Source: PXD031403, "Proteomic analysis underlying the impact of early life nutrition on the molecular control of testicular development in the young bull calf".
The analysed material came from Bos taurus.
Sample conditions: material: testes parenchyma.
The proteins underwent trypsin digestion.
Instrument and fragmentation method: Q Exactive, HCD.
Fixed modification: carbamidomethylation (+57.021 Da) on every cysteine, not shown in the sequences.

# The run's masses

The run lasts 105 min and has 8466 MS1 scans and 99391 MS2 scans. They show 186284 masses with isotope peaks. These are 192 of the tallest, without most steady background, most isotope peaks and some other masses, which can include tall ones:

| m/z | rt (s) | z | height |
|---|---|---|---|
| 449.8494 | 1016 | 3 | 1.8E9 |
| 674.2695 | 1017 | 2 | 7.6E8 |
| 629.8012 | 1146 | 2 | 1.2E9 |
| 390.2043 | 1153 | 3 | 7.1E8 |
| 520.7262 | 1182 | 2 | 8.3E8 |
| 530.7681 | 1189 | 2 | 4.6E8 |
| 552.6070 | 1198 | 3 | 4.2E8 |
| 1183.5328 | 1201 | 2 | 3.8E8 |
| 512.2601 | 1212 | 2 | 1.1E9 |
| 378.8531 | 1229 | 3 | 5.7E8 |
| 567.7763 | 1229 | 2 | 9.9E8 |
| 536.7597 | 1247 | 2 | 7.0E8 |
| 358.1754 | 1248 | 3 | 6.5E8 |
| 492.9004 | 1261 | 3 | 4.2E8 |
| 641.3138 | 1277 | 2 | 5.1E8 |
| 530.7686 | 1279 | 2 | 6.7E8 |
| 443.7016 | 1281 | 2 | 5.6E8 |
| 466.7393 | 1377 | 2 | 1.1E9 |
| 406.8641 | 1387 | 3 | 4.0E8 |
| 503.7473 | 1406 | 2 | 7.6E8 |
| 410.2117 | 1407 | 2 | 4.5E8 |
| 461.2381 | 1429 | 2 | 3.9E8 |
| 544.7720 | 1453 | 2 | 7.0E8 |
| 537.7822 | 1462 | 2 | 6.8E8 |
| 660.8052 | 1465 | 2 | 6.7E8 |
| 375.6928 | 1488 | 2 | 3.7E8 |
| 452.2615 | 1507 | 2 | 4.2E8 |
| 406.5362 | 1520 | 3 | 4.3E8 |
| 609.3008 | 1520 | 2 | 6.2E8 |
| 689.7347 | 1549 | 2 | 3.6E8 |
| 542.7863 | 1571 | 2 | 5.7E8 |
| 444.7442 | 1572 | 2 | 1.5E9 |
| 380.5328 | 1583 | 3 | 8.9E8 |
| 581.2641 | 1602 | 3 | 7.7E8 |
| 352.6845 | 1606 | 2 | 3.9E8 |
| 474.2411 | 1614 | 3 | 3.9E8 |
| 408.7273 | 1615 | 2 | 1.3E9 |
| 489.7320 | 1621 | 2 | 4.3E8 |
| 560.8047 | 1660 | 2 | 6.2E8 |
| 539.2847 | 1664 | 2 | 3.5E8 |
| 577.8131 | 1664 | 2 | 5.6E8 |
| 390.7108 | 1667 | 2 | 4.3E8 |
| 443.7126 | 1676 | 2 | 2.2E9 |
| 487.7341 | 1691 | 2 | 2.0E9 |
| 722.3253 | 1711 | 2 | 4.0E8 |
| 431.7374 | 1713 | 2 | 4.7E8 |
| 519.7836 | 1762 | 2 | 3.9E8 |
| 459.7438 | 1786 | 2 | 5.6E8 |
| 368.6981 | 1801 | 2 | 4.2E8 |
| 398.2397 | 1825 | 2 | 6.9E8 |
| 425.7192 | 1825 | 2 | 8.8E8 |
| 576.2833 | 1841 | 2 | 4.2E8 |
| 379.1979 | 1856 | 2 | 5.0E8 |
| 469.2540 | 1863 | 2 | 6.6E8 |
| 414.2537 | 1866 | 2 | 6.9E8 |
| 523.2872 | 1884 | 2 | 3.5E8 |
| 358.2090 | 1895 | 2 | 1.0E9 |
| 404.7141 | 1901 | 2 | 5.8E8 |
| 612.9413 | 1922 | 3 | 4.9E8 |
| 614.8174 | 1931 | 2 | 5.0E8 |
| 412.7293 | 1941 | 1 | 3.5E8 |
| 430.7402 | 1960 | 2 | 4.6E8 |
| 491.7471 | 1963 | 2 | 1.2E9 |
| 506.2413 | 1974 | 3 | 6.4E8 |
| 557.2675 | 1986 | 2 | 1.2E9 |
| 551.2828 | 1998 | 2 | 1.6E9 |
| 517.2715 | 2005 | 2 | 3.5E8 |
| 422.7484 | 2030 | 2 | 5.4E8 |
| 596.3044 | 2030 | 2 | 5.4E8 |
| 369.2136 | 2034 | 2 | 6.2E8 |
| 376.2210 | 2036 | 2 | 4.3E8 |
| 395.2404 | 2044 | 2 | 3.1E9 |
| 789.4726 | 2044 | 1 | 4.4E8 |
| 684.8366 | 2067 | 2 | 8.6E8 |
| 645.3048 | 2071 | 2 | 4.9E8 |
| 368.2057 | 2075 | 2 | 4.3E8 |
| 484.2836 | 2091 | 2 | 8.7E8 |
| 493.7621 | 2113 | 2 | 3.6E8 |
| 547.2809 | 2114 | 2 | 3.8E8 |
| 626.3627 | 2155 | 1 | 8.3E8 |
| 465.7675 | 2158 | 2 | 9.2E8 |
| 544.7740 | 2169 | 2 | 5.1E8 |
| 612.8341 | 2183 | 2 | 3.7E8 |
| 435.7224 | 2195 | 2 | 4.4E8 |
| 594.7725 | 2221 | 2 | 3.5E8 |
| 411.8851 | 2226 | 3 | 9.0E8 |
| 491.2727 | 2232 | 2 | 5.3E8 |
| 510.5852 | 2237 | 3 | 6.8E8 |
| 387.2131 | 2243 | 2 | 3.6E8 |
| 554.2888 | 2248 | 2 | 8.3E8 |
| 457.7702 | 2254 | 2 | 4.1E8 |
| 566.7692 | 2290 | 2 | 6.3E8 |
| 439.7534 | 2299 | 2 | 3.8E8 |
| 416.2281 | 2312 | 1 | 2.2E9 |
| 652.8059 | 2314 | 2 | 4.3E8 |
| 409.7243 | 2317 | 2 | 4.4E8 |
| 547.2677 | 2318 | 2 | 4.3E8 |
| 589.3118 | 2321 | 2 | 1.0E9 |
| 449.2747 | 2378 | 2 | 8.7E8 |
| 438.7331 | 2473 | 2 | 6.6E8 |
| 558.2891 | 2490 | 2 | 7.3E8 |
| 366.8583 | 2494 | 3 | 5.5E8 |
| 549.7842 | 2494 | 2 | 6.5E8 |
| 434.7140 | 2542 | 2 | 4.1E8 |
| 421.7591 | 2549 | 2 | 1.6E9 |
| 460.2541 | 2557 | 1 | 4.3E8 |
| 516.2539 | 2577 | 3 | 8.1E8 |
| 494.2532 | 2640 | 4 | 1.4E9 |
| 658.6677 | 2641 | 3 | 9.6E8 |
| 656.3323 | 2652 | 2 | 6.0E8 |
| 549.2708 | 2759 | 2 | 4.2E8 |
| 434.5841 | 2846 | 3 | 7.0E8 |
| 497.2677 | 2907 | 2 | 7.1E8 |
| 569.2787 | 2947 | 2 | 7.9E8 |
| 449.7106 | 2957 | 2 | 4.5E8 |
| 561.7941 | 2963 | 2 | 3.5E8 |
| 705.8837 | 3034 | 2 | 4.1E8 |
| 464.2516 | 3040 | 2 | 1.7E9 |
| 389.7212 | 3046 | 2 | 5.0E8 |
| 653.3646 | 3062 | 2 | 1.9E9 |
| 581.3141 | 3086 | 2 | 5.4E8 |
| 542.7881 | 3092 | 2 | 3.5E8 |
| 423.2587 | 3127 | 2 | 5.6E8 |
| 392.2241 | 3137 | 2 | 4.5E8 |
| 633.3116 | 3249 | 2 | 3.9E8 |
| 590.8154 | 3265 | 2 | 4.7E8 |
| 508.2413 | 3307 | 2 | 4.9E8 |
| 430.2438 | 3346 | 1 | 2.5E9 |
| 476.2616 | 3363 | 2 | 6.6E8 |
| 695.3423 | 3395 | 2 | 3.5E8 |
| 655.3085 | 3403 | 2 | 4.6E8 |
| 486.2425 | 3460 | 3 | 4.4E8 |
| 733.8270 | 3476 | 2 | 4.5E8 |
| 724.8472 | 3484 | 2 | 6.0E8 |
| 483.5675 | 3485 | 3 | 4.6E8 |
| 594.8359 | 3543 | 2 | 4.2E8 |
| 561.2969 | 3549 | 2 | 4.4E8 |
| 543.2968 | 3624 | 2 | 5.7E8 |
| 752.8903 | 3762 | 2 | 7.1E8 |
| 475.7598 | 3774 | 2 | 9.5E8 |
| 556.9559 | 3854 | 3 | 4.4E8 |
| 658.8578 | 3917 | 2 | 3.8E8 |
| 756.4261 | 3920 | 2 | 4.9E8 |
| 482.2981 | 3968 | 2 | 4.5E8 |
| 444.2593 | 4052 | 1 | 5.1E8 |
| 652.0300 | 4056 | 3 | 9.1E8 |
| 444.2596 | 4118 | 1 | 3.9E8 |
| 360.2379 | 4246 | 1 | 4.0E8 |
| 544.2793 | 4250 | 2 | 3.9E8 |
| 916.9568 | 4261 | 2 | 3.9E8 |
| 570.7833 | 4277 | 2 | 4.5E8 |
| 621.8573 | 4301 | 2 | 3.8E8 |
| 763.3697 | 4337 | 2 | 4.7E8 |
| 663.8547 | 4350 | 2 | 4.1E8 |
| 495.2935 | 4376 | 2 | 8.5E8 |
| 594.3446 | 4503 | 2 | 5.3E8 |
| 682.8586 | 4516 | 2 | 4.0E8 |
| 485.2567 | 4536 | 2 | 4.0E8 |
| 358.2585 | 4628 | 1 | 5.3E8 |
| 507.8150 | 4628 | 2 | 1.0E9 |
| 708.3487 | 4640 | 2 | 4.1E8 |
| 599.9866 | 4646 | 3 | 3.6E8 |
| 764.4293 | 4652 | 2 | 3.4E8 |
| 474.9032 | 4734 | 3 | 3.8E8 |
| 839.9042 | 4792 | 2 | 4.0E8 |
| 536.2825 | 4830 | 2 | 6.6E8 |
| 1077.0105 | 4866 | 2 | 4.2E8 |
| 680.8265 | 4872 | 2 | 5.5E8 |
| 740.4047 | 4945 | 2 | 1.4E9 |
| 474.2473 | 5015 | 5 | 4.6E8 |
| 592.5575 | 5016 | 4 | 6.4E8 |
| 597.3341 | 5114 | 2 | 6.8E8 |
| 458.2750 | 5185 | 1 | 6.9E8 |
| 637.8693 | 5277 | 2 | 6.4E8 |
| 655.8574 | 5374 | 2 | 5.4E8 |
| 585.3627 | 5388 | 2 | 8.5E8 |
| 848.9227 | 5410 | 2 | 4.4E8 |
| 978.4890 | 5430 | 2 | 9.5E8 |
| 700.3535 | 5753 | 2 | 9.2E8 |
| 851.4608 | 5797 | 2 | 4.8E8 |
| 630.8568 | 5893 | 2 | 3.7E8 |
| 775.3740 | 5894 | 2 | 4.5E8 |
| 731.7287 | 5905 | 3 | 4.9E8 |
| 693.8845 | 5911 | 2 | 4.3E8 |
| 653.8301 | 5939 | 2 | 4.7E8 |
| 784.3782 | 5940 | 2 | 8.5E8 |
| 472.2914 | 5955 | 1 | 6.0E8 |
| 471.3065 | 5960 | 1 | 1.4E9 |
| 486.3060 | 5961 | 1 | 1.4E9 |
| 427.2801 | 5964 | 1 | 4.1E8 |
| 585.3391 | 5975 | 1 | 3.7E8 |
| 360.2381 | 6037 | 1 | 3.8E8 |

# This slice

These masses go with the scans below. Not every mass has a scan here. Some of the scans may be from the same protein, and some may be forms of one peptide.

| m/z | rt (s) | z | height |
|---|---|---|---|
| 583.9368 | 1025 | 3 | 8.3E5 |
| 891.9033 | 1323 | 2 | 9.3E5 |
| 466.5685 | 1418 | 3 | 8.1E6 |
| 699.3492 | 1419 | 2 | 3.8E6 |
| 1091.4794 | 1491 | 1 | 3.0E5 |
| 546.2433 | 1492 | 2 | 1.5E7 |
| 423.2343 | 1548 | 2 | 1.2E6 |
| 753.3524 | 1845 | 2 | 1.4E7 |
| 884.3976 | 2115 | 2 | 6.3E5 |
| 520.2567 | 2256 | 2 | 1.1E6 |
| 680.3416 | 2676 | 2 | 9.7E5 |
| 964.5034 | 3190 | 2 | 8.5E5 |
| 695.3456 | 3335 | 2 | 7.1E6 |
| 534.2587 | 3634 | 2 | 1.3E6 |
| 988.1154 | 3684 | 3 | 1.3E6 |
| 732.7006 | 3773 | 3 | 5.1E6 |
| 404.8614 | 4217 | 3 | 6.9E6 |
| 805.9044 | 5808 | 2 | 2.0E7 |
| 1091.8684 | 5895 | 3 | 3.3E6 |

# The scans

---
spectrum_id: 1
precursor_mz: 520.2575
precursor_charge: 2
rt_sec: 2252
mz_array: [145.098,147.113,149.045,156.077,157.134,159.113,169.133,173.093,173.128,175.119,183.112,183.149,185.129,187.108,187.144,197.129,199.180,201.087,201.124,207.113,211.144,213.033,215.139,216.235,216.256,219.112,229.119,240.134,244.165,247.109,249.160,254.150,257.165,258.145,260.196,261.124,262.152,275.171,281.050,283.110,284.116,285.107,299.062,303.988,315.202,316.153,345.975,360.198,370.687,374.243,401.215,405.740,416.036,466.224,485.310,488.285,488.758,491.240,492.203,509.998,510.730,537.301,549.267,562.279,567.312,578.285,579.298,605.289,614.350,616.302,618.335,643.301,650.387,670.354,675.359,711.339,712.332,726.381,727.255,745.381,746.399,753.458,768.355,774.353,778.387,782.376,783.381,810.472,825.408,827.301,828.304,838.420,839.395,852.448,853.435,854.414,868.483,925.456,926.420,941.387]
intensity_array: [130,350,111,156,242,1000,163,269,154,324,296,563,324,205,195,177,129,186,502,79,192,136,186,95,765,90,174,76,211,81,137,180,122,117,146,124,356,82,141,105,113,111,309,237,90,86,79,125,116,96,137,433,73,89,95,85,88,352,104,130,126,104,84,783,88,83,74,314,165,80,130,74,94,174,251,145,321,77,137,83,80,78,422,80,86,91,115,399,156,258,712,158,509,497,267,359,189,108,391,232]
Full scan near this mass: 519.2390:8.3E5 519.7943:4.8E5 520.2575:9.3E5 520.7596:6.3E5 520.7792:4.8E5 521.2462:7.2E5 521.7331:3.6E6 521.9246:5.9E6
Fragment assignments:
ion	m/z
y1 +R	175.119
y2 +S	262.152
y4 +DD	492.203
y5 +L	605.289
y6 +Y	768.355
y7 +A	839.395
y8 +S	926.420
b2 +LS	201.124
b2-18	183.112
b3-18	254.150
a2	173.128
a3	244.165
Best match: LSAYLDDSR, 0.99
Source protein: Focadhesin (FOCAD, A0A3Q1MN26)
Probable second peptide in the scan: SVSDLYVQK, 2+, precursor 519.78. Ions: y1 147.113, b2 187.108, y2 275.171, y3 374.243, y4 537.301, y5 650.387, y7 852.448

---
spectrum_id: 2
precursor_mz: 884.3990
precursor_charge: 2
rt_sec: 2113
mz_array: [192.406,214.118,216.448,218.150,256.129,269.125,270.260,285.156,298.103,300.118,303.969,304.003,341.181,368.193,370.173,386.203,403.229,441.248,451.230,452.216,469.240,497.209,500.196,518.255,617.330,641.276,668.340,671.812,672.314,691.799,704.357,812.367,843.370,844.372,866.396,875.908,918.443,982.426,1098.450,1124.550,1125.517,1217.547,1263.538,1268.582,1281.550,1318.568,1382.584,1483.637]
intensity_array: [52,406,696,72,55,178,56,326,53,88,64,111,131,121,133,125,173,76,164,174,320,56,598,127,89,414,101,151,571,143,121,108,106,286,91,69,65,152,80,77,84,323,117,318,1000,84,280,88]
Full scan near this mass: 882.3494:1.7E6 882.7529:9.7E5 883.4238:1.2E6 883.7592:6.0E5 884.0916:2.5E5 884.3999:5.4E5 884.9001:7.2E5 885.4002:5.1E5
Fragment assignments:
ion	m/z
y2 +AK	218.150
y4 +GQ	403.229
y5 +N[Deamidated]	518.255
y6 +V	617.330
y7 +S	704.357
y9 +M[Oxidation]M	982.426
y12 +PSD	1281.550
y12^2	641.276
y13 +T	1382.584
y13^2	691.799
y14 +T	1483.637
b2 +VN	214.118
b3 +A	285.156
b4 +T	386.203
y12-64	1217.547
y12-18	1263.538
b4-18	368.193
b5-18	469.240
internal PSD	300.118
Best match: VNATTPSDM[Oxidation]MSVN[Deamidated]GQAK, 0.50 or VNATTPSDMM[Oxidation]SVN[Deamidated]GQAK, 0.50
Too few site-determining ions to place the modification firmly.
Source protein: Golgi resident protein GCP60 (ACBD3, F1MRE5)

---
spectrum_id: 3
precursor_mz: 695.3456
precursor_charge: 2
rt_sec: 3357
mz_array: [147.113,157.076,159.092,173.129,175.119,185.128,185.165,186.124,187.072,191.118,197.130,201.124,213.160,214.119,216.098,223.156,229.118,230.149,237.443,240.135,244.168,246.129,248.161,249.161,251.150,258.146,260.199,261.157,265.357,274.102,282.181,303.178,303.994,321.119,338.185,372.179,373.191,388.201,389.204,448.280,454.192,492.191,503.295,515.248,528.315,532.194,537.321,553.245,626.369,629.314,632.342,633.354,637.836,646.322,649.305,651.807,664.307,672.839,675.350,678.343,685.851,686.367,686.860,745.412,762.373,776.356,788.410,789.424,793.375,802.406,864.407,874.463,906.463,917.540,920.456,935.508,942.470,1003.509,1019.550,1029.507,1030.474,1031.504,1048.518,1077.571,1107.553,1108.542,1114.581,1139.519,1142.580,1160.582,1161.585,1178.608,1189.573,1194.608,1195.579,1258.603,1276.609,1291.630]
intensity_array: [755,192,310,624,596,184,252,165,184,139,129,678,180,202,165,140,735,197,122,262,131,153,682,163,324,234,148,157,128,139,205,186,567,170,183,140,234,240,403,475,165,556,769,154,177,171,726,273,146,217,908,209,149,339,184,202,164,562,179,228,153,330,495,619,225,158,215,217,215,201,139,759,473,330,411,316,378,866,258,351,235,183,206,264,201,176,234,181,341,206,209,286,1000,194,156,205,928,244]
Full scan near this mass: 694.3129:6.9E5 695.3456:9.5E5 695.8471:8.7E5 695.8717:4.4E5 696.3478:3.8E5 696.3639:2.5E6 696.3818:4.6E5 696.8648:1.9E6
Fragment assignments:
ion	m/z
y1 +R	175.119
y2 +Q	303.178
y4 +SL	503.295
y5 +E	632.342
y7 +EL	874.463
y8 +E	1003.509
y10 +GE	1189.573
y11 +S	1276.609
b2 +IS	201.124
b3 +G	258.146
y11-18	1258.603
b3-18	240.135
a2	173.129
a3	230.149
internal SGE	274.102
internal EEL	372.179
Best match: ISGEEELESLQR, 0.99
Source protein: Rho GTPase activating protein 25 (ARHGAP25, F6R1C7)

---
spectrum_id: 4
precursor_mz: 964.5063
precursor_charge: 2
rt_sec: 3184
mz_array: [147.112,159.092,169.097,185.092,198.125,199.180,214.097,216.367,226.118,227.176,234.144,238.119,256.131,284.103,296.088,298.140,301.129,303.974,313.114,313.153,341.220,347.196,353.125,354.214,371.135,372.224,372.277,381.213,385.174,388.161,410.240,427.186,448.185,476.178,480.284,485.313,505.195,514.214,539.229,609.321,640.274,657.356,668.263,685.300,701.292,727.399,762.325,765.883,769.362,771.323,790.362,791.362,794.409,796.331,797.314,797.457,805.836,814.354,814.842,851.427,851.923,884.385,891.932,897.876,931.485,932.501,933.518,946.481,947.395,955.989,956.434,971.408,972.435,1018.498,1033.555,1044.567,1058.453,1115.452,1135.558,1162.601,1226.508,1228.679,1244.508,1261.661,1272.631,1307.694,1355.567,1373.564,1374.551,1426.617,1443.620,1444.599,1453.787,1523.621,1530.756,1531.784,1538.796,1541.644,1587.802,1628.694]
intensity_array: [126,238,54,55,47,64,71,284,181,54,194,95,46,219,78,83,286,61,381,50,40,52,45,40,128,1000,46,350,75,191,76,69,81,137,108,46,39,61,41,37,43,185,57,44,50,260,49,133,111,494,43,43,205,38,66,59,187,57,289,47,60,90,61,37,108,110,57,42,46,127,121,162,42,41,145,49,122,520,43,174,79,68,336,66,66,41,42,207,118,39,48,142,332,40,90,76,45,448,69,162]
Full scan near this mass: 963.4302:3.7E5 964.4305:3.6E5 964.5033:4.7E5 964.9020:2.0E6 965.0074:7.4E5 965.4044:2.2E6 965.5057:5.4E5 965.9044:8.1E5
Fragment assignments:
ion	m/z
y1 +K	147.112
y3 +PQ	372.224
y4 +I	485.313
y9	932.501
y10 +T	1033.555
y11 +E	1162.601
y12 +V	1261.661
y15 +PGD	1530.756
y15^2	765.883
y16 +G	1587.802
y16^2	794.409
y17^2 +N	851.427
b2 +LL	227.176
b3 +N	341.220
y3-18	354.214
b4-17	381.213
b16-18	1538.796
a2	199.180
prec-17^2	955.989
y17^2+i	851.923
Best match: LLNGPGDVETGTSTTIPQK, 0.99
Source protein: GDT1 family protein (TMEM165, E1B731)
Probable second peptide in the scan: WNSPAEEGSSDCEVFSK, 2+, precursor 964.91. Ions: y2 234.144, b2 301.129, b3 388.161, y4 480.284, y5 609.321, b6 685.300, y7 884.385, y9 1058.453, y11 1244.508, y12 1373.564, y13 1444.599, y14 1541.644

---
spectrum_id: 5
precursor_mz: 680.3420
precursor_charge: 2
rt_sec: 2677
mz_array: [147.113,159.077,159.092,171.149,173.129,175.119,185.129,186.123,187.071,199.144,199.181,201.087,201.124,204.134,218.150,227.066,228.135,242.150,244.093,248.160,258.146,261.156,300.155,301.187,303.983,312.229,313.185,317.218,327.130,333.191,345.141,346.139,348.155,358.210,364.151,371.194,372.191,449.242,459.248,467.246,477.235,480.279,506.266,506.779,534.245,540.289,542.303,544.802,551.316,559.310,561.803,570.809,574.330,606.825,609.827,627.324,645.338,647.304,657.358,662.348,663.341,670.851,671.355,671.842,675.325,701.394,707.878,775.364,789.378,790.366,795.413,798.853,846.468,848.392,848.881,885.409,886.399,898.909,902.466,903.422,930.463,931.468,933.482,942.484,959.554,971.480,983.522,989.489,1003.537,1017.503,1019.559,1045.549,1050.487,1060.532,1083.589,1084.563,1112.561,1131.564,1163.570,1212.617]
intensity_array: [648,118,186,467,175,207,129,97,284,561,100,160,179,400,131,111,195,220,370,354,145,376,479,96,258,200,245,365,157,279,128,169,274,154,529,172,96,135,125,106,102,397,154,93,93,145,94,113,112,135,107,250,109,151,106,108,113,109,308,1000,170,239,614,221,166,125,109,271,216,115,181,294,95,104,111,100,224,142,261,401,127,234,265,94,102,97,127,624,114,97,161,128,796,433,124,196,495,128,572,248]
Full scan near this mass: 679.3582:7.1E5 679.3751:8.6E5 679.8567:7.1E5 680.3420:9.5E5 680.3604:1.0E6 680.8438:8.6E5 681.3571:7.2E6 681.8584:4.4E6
Fragment assignments:
ion	m/z
y1 +K	147.113
y2 +G	204.134
y3 +P	301.187
y4 +G	358.210
y5 +T	459.248
y7 +SE	675.325
y8 +N	789.378
y9 +L	902.466
y10 +S	989.489
y11 +A	1060.532
b2 +DA	187.071
b3 +L	300.155
b4 +A	371.194
y2-18	186.123
y10-18	971.480
a2	159.077
Best match: DALASLNSETGPGK, 0.99
Source protein: Rho GTPase activating protein 25 (ARHGAP25, F6R1C7)
Probable second peptide in the scan: AAEELLREAETK, 2+, precursor 680.36. Ions: y2 248.160, y7 846.468, y8 959.554, b9 983.522, b10 1112.561

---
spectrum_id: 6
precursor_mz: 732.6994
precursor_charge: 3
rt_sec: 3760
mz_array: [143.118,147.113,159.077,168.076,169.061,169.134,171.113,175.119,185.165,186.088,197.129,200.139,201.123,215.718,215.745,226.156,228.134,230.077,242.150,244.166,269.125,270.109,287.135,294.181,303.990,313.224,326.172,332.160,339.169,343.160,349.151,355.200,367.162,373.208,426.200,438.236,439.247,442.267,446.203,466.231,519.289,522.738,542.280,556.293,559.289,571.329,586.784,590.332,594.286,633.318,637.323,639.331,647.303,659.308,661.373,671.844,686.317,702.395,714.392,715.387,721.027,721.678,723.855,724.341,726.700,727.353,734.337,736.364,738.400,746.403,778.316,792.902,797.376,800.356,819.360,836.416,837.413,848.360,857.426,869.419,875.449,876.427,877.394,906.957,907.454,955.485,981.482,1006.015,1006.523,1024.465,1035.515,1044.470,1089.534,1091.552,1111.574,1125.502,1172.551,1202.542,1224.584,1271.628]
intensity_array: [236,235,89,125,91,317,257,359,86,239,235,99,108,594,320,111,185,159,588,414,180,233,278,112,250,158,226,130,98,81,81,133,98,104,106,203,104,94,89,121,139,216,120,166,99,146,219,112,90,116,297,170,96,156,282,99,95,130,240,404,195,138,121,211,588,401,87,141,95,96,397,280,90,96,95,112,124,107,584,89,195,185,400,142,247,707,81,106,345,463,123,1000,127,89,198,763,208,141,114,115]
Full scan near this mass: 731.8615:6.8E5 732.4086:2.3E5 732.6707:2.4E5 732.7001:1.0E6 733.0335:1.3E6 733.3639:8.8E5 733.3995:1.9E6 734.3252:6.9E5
Fragment assignments:
ion	m/z
y1 +K	147.113
y2 +P	244.166
y3 +E	373.208
y7^2	367.162
y10 +PVD	1044.470
y10^2	522.738
y11 +K	1172.551
y11^2	586.784
y12 +V	1271.628
y13^2 +A	671.844
y14^2 +E	736.364
y15^2 +I	792.902
y16^2 +E	857.426
y17^2 +V	906.957
y18^2 +P	955.485
y18^3	637.323
y19^2 +T	1006.015
b2 +QG	186.088
b3 +T	287.135
y2-18	226.156
y3-18	355.200
y14-18^2	727.353
b2-18	168.076
b2-17	169.061
b3-18	269.125
b3-17	270.109
b5-17	466.231
b6-18	594.286
b8-18	836.416
b9-18	907.454
b10-18	1006.523
prec-18^3	726.700
internal GGD	230.077
internal PVE	326.172
internal PVEIEA	639.331
Best match: QGTPVEIEAVKPVDMGGDEPK, 0.99
Source protein: Nuclear autoantigenic sperm protein (NASP, Q2T9P4)
Probable second peptide in the scan: GLAVTFVSDENDAK, 2+, precursor 733.36. Ions: b2 171.113, b3 242.150, b5 442.267, y8 877.394, y9 1024.465, y10 1125.502, y11 1224.584

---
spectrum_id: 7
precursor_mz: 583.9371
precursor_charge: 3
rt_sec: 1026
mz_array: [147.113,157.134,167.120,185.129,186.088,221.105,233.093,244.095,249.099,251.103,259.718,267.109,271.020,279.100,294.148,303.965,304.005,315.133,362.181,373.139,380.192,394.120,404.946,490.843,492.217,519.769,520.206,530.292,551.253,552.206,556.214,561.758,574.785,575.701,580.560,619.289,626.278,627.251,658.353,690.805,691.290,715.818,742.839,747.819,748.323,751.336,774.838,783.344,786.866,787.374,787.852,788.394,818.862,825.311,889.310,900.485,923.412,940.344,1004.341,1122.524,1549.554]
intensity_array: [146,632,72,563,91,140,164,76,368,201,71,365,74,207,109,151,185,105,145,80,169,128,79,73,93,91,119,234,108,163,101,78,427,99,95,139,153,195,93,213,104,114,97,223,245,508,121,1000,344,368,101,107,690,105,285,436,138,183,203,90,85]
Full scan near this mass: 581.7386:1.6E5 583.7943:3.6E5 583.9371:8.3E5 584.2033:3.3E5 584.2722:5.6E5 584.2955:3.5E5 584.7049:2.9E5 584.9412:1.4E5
Fragment assignments:
ion	m/z
y1 +K	147.113
y2 +M[Oxidation]	294.148
y4 +EQ	551.253
y7 +DKE	923.412
y9 +AQ	1122.524
y9^2	561.758
y10^2 +E	626.278
y11^2 +E	690.805
y12^2 +N	747.819
y13^2 +A	783.344
y14^2 +A	818.862
b2 +IA	185.129
y13-17^2	774.838
y14-64^2	786.866
b2-18	167.120
a2	157.134
internal ANE	315.133
internal NEE	373.139
y12^2+i	748.323
y14-64^2+i	787.374
Best match: IAANEEAQDKEEQM[Oxidation]K, 0.99
Source protein: Nuclear autoantigenic sperm protein (NASP, Q2T9P4)

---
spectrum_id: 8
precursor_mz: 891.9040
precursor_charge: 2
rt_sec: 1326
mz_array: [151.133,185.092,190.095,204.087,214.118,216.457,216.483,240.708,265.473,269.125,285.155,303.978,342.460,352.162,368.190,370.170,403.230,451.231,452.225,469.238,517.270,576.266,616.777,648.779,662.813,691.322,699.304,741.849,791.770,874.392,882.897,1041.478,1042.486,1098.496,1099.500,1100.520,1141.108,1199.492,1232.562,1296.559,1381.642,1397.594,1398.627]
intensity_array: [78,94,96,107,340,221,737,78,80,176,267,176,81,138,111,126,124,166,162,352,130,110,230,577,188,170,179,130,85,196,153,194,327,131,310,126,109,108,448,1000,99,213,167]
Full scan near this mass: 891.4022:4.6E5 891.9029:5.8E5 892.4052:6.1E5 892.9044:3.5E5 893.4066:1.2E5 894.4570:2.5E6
Fragment assignments:
ion	m/z
y4	403.230
y5 +N	517.270
y11	1199.492
y12 +P	1296.559
y12^2	648.779
y13 +T	1397.594
y13^2	699.304
b2 +VN	214.118
b3 +A	285.155
y12-64	1232.562
y12-64^2	616.777
b4-18	368.190
b5-18	469.238
prec-18^2	882.897
Best match: VNATTPSDM[Oxidation]M[Oxidation]SVNGQAK, 0.90
Source protein: Golgi resident protein GCP60 (ACBD3, F1MRE5)

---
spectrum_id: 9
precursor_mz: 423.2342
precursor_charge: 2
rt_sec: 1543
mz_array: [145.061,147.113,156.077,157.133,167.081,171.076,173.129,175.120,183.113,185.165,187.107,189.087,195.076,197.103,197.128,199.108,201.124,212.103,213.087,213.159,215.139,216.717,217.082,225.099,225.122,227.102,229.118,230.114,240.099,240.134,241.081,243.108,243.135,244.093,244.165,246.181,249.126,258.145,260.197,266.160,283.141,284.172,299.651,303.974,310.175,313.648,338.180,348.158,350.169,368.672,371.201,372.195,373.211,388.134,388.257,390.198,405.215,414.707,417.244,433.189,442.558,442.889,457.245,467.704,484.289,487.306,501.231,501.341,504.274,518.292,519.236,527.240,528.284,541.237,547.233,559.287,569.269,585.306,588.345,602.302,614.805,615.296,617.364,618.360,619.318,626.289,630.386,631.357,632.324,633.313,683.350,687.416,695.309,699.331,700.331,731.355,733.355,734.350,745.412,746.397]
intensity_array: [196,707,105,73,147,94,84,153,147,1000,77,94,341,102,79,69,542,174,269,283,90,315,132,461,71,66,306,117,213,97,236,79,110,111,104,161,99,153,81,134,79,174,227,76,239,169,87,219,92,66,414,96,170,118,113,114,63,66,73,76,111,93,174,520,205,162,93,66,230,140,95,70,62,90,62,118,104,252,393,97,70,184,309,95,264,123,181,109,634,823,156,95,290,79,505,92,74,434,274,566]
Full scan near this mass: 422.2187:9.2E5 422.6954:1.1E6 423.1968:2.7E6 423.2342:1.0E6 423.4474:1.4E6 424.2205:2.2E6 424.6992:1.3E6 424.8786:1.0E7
Fragment assignments:
ion	m/z
y1 +K	147.113
y2 +V	246.181
y4 +EE	504.274
y5 +E	633.313
y6 +L	746.397
b2 +VL	213.159
y5-18	615.296
a2	185.165
internal EEE	388.134
Best match: VLEEEVK, 0.98
Source protein: Rho GTPase activating protein 25 (ARHGAP25, F6R1C7)

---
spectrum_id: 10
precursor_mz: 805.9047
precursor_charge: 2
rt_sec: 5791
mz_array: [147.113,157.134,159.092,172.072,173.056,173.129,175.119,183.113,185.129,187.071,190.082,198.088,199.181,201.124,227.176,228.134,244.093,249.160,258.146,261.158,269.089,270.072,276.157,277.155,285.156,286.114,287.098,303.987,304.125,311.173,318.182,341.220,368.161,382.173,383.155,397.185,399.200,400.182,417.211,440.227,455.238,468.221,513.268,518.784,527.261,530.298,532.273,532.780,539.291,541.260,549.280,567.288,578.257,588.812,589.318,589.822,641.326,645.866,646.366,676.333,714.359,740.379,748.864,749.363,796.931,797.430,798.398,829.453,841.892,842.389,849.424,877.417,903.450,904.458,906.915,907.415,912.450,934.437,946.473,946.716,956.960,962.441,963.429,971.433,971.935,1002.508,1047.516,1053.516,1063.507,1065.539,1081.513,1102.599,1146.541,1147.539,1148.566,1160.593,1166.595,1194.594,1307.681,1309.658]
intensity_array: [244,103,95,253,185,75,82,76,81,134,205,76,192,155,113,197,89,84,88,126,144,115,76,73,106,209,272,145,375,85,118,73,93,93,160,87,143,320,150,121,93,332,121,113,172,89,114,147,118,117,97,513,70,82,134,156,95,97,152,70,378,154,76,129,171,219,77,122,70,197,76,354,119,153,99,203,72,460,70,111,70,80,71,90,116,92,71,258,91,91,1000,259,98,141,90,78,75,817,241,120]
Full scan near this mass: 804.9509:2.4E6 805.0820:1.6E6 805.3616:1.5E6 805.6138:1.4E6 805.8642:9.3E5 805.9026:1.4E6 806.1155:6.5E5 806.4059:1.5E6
Fragment assignments:
ion	m/z
y2 +GN	190.082
y3 +N	304.125
y4 +L	417.211
y5 +L	530.298
b4	397.185
b5 +A	468.221
b6 +V	567.288
b7 +F	714.359
b8 +Y	877.417
b9 +G	934.437
b10 +F	1081.513
b10^2	541.260
b11 +L	1194.594
b12 +L	1307.681
y2-18	172.072
y2-17	173.056
y3-18	286.114
y3-17	287.098
y4-18	399.200
y4-17	400.182
y5-17	513.268
b6-18	549.280
b10-18	1063.507
a5	440.227
a6	539.291
a8	849.424
a10	1053.516
a11	1166.595
internal LNG	285.156
internal LLN	341.220
internal FYG	368.161
Best match: GTTHAVFYGFLLNGN, 0.99
Source protein: Protein HP-25 homolog 1 (Q2KIX7)
Probable second peptide in the scan: AFVHWYVGEGMEEGEFSEAREDMAALEK, 4+, precursor 805.11. Ions: y1 147.113, y2 276.157, b3 318.182, b4 455.238, b7 903.450, b10 1146.541

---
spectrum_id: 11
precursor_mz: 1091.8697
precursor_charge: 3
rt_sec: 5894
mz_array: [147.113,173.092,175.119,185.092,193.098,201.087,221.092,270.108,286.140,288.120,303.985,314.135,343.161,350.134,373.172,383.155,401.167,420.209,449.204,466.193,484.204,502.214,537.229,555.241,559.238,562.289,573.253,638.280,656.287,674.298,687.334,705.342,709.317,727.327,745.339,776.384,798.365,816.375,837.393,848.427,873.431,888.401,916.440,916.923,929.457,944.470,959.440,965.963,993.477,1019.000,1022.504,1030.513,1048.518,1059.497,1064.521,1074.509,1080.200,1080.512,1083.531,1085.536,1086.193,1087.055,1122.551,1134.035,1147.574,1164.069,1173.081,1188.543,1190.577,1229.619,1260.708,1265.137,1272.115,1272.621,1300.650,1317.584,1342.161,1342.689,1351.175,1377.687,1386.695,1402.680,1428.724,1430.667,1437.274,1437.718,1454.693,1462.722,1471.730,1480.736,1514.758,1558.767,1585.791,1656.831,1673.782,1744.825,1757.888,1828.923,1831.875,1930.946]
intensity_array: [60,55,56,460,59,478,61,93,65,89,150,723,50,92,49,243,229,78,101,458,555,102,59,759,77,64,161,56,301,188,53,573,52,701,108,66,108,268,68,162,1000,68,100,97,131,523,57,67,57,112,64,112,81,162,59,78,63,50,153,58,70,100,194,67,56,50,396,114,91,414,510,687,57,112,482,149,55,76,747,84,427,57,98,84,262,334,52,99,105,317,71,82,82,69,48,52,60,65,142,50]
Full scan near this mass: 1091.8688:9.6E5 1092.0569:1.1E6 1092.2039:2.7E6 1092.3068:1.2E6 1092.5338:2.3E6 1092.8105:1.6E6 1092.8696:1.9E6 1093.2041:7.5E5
Fragment assignments:
ion	m/z
y1 +K	147.113
y4 +SAD	420.209
y7 +PST	705.342
y8 +A	776.384
y9 +P	873.431
y10 +A	944.470
y11 +D	1059.497
y12 +E	1188.543
y13 +E	1317.584
y14 +I	1430.667
y15 +K	1558.767
y16 +D	1673.782
y16^2	837.393
y17 +A	1744.825
y18 +S	1831.875
y18^2	916.440
y19 +V	1930.946
y19^2	965.963
y20^2 +L	1022.504
y22^2 +AE	1122.551
y23^2 +T	1173.081
y24^2 +I	1229.619
y25^2 +A	1265.137
y26^2 +A	1300.650
y27^2 +T	1351.175
y28^2 +A	1386.695
y30^2 +ST	1480.736
b2 +[Acetyl]-AA	185.092
b3 +E	314.135
b4 +S	401.167
b5 +T	502.214
b6 +A	573.253
b7 +T	674.298
b8 +A	745.339
b9 +A	816.375
b10 +I	929.457
b11 +T	1030.513
y7-18	687.334
y23-18^2	1164.069
y27-18^2	1342.161
y28-18^2	1377.687
y29-17^2	1428.724
y30-18^2	1471.730
b4-18	383.155
b5-18	484.204
b6-18	555.241
b7-18	656.287
b8-18	727.327
b9-18	798.365
b12-18	1083.531
a3	286.140
a4	373.172
prec-17^3	1086.193
internal TA	173.092
internal AE	201.087
internal AES-18	270.108
internal AES	288.120
internal PSTSAD	559.238
Best match: [Acetyl]-AAESTATAAITAELVSADKIEEDAPAPSTSADK, 0.99
Source protein: Nuclear autoantigenic sperm protein (NASP, Q2T9P4)

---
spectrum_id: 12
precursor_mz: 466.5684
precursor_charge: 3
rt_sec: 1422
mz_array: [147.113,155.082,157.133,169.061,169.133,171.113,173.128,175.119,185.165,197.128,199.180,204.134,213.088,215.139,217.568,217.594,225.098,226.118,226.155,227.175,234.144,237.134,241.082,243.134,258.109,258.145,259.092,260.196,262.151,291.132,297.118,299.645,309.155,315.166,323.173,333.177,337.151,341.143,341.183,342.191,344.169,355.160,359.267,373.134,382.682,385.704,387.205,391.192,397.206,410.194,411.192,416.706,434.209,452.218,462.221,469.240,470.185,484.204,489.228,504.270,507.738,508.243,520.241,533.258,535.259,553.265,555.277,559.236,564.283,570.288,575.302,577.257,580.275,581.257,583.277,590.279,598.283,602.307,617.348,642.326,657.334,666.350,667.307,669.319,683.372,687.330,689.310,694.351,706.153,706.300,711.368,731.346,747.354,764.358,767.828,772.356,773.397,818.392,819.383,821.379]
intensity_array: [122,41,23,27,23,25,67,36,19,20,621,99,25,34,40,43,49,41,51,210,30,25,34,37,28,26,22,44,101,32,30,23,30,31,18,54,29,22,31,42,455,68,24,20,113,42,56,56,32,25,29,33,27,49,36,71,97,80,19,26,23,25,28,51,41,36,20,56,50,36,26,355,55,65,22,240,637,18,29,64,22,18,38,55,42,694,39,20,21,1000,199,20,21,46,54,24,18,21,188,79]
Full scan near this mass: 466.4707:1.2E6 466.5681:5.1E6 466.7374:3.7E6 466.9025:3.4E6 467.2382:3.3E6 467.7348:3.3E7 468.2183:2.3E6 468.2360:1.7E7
Fragment assignments:
ion	m/z
y1 +K	147.113
y2 +G	204.134
y3 +E	333.177
y4 +E	462.221
y5 +A	533.258
y6 +G	590.279
y7 +P	687.330
y7^2	344.169
b2 +KP	226.155
b3 +D	341.183
b4 +Q	469.240
b5 +E	598.283
b5^2	299.645
b6 +I	711.368
y3-18	315.166
y7-18	669.319
b3-18	323.173
b4-17	452.218
b4-18^2	226.118
b5-18	580.275
b5-17	581.257
b5-17^2	291.132
a5	570.288
a6	683.372
internal GAE	258.109
internal PDQ	341.143
internal PGAE	355.160
internal DQE	373.134
internal EIPG	397.206
internal PDQE	470.185
internal PGAEE	484.204
Best match: KPDQEIPGAEEGK, 0.99
Source protein: Nuclear autoantigenic sperm protein (NASP, Q2T9P4)
Probable second peptide in the scan: LLEGEESR, 2+, precursor 466.74. Ions: y1 175.119, b2 227.175, y2 262.151, y3 391.192, y5 577.257, y6 706.300, y7 819.383

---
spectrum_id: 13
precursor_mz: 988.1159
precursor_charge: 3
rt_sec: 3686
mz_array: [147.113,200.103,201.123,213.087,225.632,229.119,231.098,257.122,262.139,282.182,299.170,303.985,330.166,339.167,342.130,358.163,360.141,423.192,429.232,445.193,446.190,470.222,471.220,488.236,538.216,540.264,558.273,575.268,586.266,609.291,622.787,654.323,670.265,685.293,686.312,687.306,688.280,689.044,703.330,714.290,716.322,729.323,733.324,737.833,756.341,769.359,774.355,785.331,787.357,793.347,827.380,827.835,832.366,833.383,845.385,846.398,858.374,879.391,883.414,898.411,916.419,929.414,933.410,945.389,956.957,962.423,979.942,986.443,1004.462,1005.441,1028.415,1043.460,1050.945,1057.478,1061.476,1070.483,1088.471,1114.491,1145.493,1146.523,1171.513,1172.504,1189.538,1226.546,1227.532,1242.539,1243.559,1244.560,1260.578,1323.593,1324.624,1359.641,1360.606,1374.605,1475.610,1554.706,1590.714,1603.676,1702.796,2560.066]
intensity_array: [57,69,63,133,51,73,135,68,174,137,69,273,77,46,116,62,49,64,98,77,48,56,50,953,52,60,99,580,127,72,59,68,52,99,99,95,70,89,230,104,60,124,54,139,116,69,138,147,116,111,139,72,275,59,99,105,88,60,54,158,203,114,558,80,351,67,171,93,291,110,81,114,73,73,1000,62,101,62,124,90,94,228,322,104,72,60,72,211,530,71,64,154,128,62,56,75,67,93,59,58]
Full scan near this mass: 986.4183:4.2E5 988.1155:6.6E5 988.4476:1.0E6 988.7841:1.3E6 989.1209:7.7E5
Fragment assignments:
ion	m/z
y1 +K	147.113
y2 +D	262.139
y4 +PE	488.236
y5 +S	575.268
y6 +Q	703.330
y7 +E	832.366
y8 +T	933.410
y9 +A	1004.462
y10 +G	1061.476
y11 +Q	1189.538
y12 +A	1260.578
y13 +V	1359.641
b2 +LS	201.123
b4 +VE	429.232
b5 +E	558.273
b7 +SE	774.355
b8 +A	845.385
b9 +A	916.419
b11 +GD	1088.471
b12 +G	1145.493
b13 +V	1244.560
b16 +ETE	1603.676
b17 +V	1702.796
y4-18	470.222
y6-17	686.312
y9-18	986.443
y10-18	1043.460
y11-18	1171.513
y11-17	1172.504
y11-18^2	586.266
y12-18	1242.539
y12-17	1243.559
y18-17^2	929.414
y21-17^2	1050.945
b3-18	282.182
b5-18	540.264
b7-18	756.341
b8-18	827.380
b9-18	898.411
b11-18	1070.483
b13-18	1226.546
internal AQ	200.103
internal ET-18	213.087
internal VE	229.119
internal ET	231.098
internal AQG	257.122
internal VAQ	299.170
internal VET	330.166
internal PED	342.130
internal VEE	358.163
internal ETE	360.141
internal SVEE	445.193
internal TEQS	446.190
Best match: LSVEESEAAGDGVETEVAQGATEQSPEDK, 0.99
Source protein: Nuclear autoantigenic sperm protein (NASP, Q2T9P4)

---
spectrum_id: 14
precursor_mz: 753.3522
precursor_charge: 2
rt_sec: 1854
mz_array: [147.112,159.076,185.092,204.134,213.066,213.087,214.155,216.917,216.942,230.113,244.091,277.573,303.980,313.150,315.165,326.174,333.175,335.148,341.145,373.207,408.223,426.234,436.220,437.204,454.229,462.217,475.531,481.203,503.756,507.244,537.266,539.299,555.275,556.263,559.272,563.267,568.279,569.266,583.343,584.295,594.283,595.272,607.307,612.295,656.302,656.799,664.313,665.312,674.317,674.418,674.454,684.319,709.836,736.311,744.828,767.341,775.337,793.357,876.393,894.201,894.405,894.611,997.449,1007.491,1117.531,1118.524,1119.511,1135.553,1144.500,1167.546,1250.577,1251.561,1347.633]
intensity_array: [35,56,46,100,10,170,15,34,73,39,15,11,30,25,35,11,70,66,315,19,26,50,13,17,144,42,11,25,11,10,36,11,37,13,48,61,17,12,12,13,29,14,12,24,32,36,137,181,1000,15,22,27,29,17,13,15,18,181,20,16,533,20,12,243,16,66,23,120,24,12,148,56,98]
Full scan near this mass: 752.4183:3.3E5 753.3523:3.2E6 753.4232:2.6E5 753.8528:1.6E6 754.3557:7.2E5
Fragment assignments:
ion	m/z
y1 +K	147.112
y2 +G	204.134
y3 +E	333.175
y4 +E	462.217
y5 +T	563.267
y6 +T	664.313
y7 +E	793.357
y8 +T	894.405
y9 +L	1007.491
y10 +Q	1135.553
y10^2	568.279
y11 +D	1250.577
y12 +P	1347.633
y12^2	674.317
y13^2 +A	709.836
b2 +SA	159.076
b6	612.295
y3-18	315.165
y7-18	775.337
y8-18	876.393
y10-18	1117.531
y10-17	1118.524
y10-18^2	559.272
y12-18^2	665.312
b5-18	481.203
b6-18	594.283
b6-17	595.272
prec-17^2	744.828
internal PD-28	185.092
internal PD	213.087
internal DQ	244.091
internal PDQ	341.145
internal PDQL	454.229
internal PDQLT	555.275
internal PDQLTE	684.319
Best match: SAPDQLTETTEEGK, 0.99
Source protein: Nuclear autoantigenic sperm protein (NASP, Q2T9P4)

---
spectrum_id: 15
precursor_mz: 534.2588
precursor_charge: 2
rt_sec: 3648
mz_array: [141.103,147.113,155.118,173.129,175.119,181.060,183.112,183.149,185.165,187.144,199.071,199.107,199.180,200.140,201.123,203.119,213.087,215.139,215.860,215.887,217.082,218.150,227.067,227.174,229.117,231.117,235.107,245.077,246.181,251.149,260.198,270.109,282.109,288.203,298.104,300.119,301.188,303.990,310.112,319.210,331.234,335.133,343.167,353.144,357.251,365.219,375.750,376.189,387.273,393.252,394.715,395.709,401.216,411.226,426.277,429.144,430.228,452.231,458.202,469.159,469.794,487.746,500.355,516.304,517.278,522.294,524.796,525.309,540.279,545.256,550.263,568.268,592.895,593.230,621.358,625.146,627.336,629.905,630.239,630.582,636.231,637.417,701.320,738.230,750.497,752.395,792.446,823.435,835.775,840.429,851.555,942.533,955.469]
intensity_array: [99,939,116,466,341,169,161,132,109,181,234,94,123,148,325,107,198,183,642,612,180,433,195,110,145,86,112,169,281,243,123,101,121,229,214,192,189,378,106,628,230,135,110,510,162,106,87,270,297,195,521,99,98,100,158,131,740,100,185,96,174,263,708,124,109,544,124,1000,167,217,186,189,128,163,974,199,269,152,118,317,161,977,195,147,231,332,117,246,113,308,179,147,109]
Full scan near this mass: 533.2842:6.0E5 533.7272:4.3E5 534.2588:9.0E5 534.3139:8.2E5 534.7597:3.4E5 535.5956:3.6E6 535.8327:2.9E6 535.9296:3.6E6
Fragment assignments:
ion	m/z
y1 +K	147.113
y2 +V	246.181
y3 +F	393.252
y4 +E	522.294
y5 +V	621.358
y6 +M	752.395
y7 +A	823.435
b2 +ED	245.077
b2-18	227.067
b3-18	298.104
b4-18	429.144
a2	217.082
Best match: EDAMVEFVK, 0.99
Source protein: Golgi resident protein GCP60 (ACBD3, F1MRE5)

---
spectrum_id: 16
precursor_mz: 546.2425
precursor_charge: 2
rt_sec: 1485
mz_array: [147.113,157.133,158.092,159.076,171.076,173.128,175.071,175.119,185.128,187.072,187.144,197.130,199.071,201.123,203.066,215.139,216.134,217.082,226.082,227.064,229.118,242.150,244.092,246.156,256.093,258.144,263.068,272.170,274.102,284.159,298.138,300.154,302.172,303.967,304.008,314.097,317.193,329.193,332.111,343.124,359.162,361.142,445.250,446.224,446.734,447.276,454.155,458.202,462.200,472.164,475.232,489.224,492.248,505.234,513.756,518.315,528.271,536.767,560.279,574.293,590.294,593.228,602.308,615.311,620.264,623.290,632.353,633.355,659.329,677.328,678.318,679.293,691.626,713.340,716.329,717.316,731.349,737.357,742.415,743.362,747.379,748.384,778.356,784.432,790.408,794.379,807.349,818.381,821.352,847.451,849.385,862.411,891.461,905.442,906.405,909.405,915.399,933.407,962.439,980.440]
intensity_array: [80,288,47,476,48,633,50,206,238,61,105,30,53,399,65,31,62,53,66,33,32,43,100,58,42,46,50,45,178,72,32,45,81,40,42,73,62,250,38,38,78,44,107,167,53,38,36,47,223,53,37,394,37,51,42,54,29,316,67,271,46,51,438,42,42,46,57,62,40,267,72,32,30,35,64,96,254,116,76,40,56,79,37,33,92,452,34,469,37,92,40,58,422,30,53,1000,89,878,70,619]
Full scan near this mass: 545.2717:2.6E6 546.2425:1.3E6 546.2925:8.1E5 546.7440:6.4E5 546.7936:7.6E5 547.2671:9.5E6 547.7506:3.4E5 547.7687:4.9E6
Fragment assignments:
ion	m/z
y1 +R	175.119
y2 +P	272.170
y3 +G	329.193
y4 +C	489.224
y5 +L	602.308
y6 +E	731.349
y7 +S	818.381
y8 +D	933.407
b2 +SA	159.076
b3 +D	274.102
y1-17	158.092
y6-18	713.340
y8-18	915.399
y8-18^2	458.202
b3-18	256.093
b4-18	343.124
b5-18	472.164
internal DSE-18	314.097
internal DSE	332.111
Best match: SADSELCGPR, 0.99
Source protein: Protein HP-25 homolog 1 (Q2KIX7)

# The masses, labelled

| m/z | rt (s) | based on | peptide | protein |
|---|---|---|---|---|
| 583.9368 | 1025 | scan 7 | IAANEEAQDKEEQM[Oxidation]K | NASP |
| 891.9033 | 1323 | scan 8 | VNATTPSDM[Oxidation]M[Oxidation]SVNGQAK | ACBD3 |
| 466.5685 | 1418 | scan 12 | KPDQEIPGAEEGK | NASP |
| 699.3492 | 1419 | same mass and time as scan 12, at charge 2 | KPDQEIPGAEEGK | NASP |
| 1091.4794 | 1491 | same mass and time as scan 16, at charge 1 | SADSELCGPR | Protein HP-25 homolog 1 (Q2KIX7) |
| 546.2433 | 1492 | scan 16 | SADSELCGPR | Protein HP-25 homolog 1 (Q2KIX7) |
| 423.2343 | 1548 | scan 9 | VLEEEVK | ARHGAP25 |
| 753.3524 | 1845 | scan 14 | SAPDQLTETTEEGK | NASP |
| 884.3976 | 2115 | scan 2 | VNATTPSDM[Oxidation]MSVN[Deamidated]GQAK (site uncertain) | ACBD3 |
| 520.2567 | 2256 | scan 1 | LSAYLDDSR | FOCAD |
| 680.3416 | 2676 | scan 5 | DALASLNSETGPGK | ARHGAP25 |
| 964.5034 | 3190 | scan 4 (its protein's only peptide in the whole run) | LLNGPGDVETGTSTTIPQK | TMEM165 (rests on one peptide) |
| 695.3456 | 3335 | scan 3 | ISGEEELESLQR | ARHGAP25 |
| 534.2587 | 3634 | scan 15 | EDAMVEFVK | ACBD3 |
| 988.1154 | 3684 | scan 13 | LSVEESEAAGDGVETEVAQGATEQSPEDK | NASP |
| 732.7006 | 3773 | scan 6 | QGTPVEIEAVKPVDMGGDEPK | NASP |
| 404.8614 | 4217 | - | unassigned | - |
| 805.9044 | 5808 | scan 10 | GTTHAVFYGFLLNGN | Protein HP-25 homolog 1 (Q2KIX7) |
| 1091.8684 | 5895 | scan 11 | [Acetyl]-AAESTATAAITAELVSADKIEEDAPAPSTSADK | NASP |

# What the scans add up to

- Scans 2, 8 and 15: 2 peptides of Golgi resident protein GCP60 (ACBD3, F1MRE5). These scans cover residues 155-163 and 323-339 of its 528 residues.
- Scans 3, 5 and 9: 3 peptides of Rho GTPase activating protein 25 (ARHGAP25, F6R1C7). These scans cover residues 550-563, 565-576 and 647-653 of its 666 residues.
- Scans 6, 7, 11, 12, 13 and 14: 6 peptides of Nuclear autoantigenic sperm protein (NASP, Q2T9P4). These scans cover residues 2-34, 201-214, 231-243, 286-306, 416-444 and 447-461 of its 777 residues.
- Scans 10 and 16: 2 peptides of Protein HP-25 homolog 1 (Q2KIX7). These scans cover residues 33-42 and 198-212 of its 212 residues.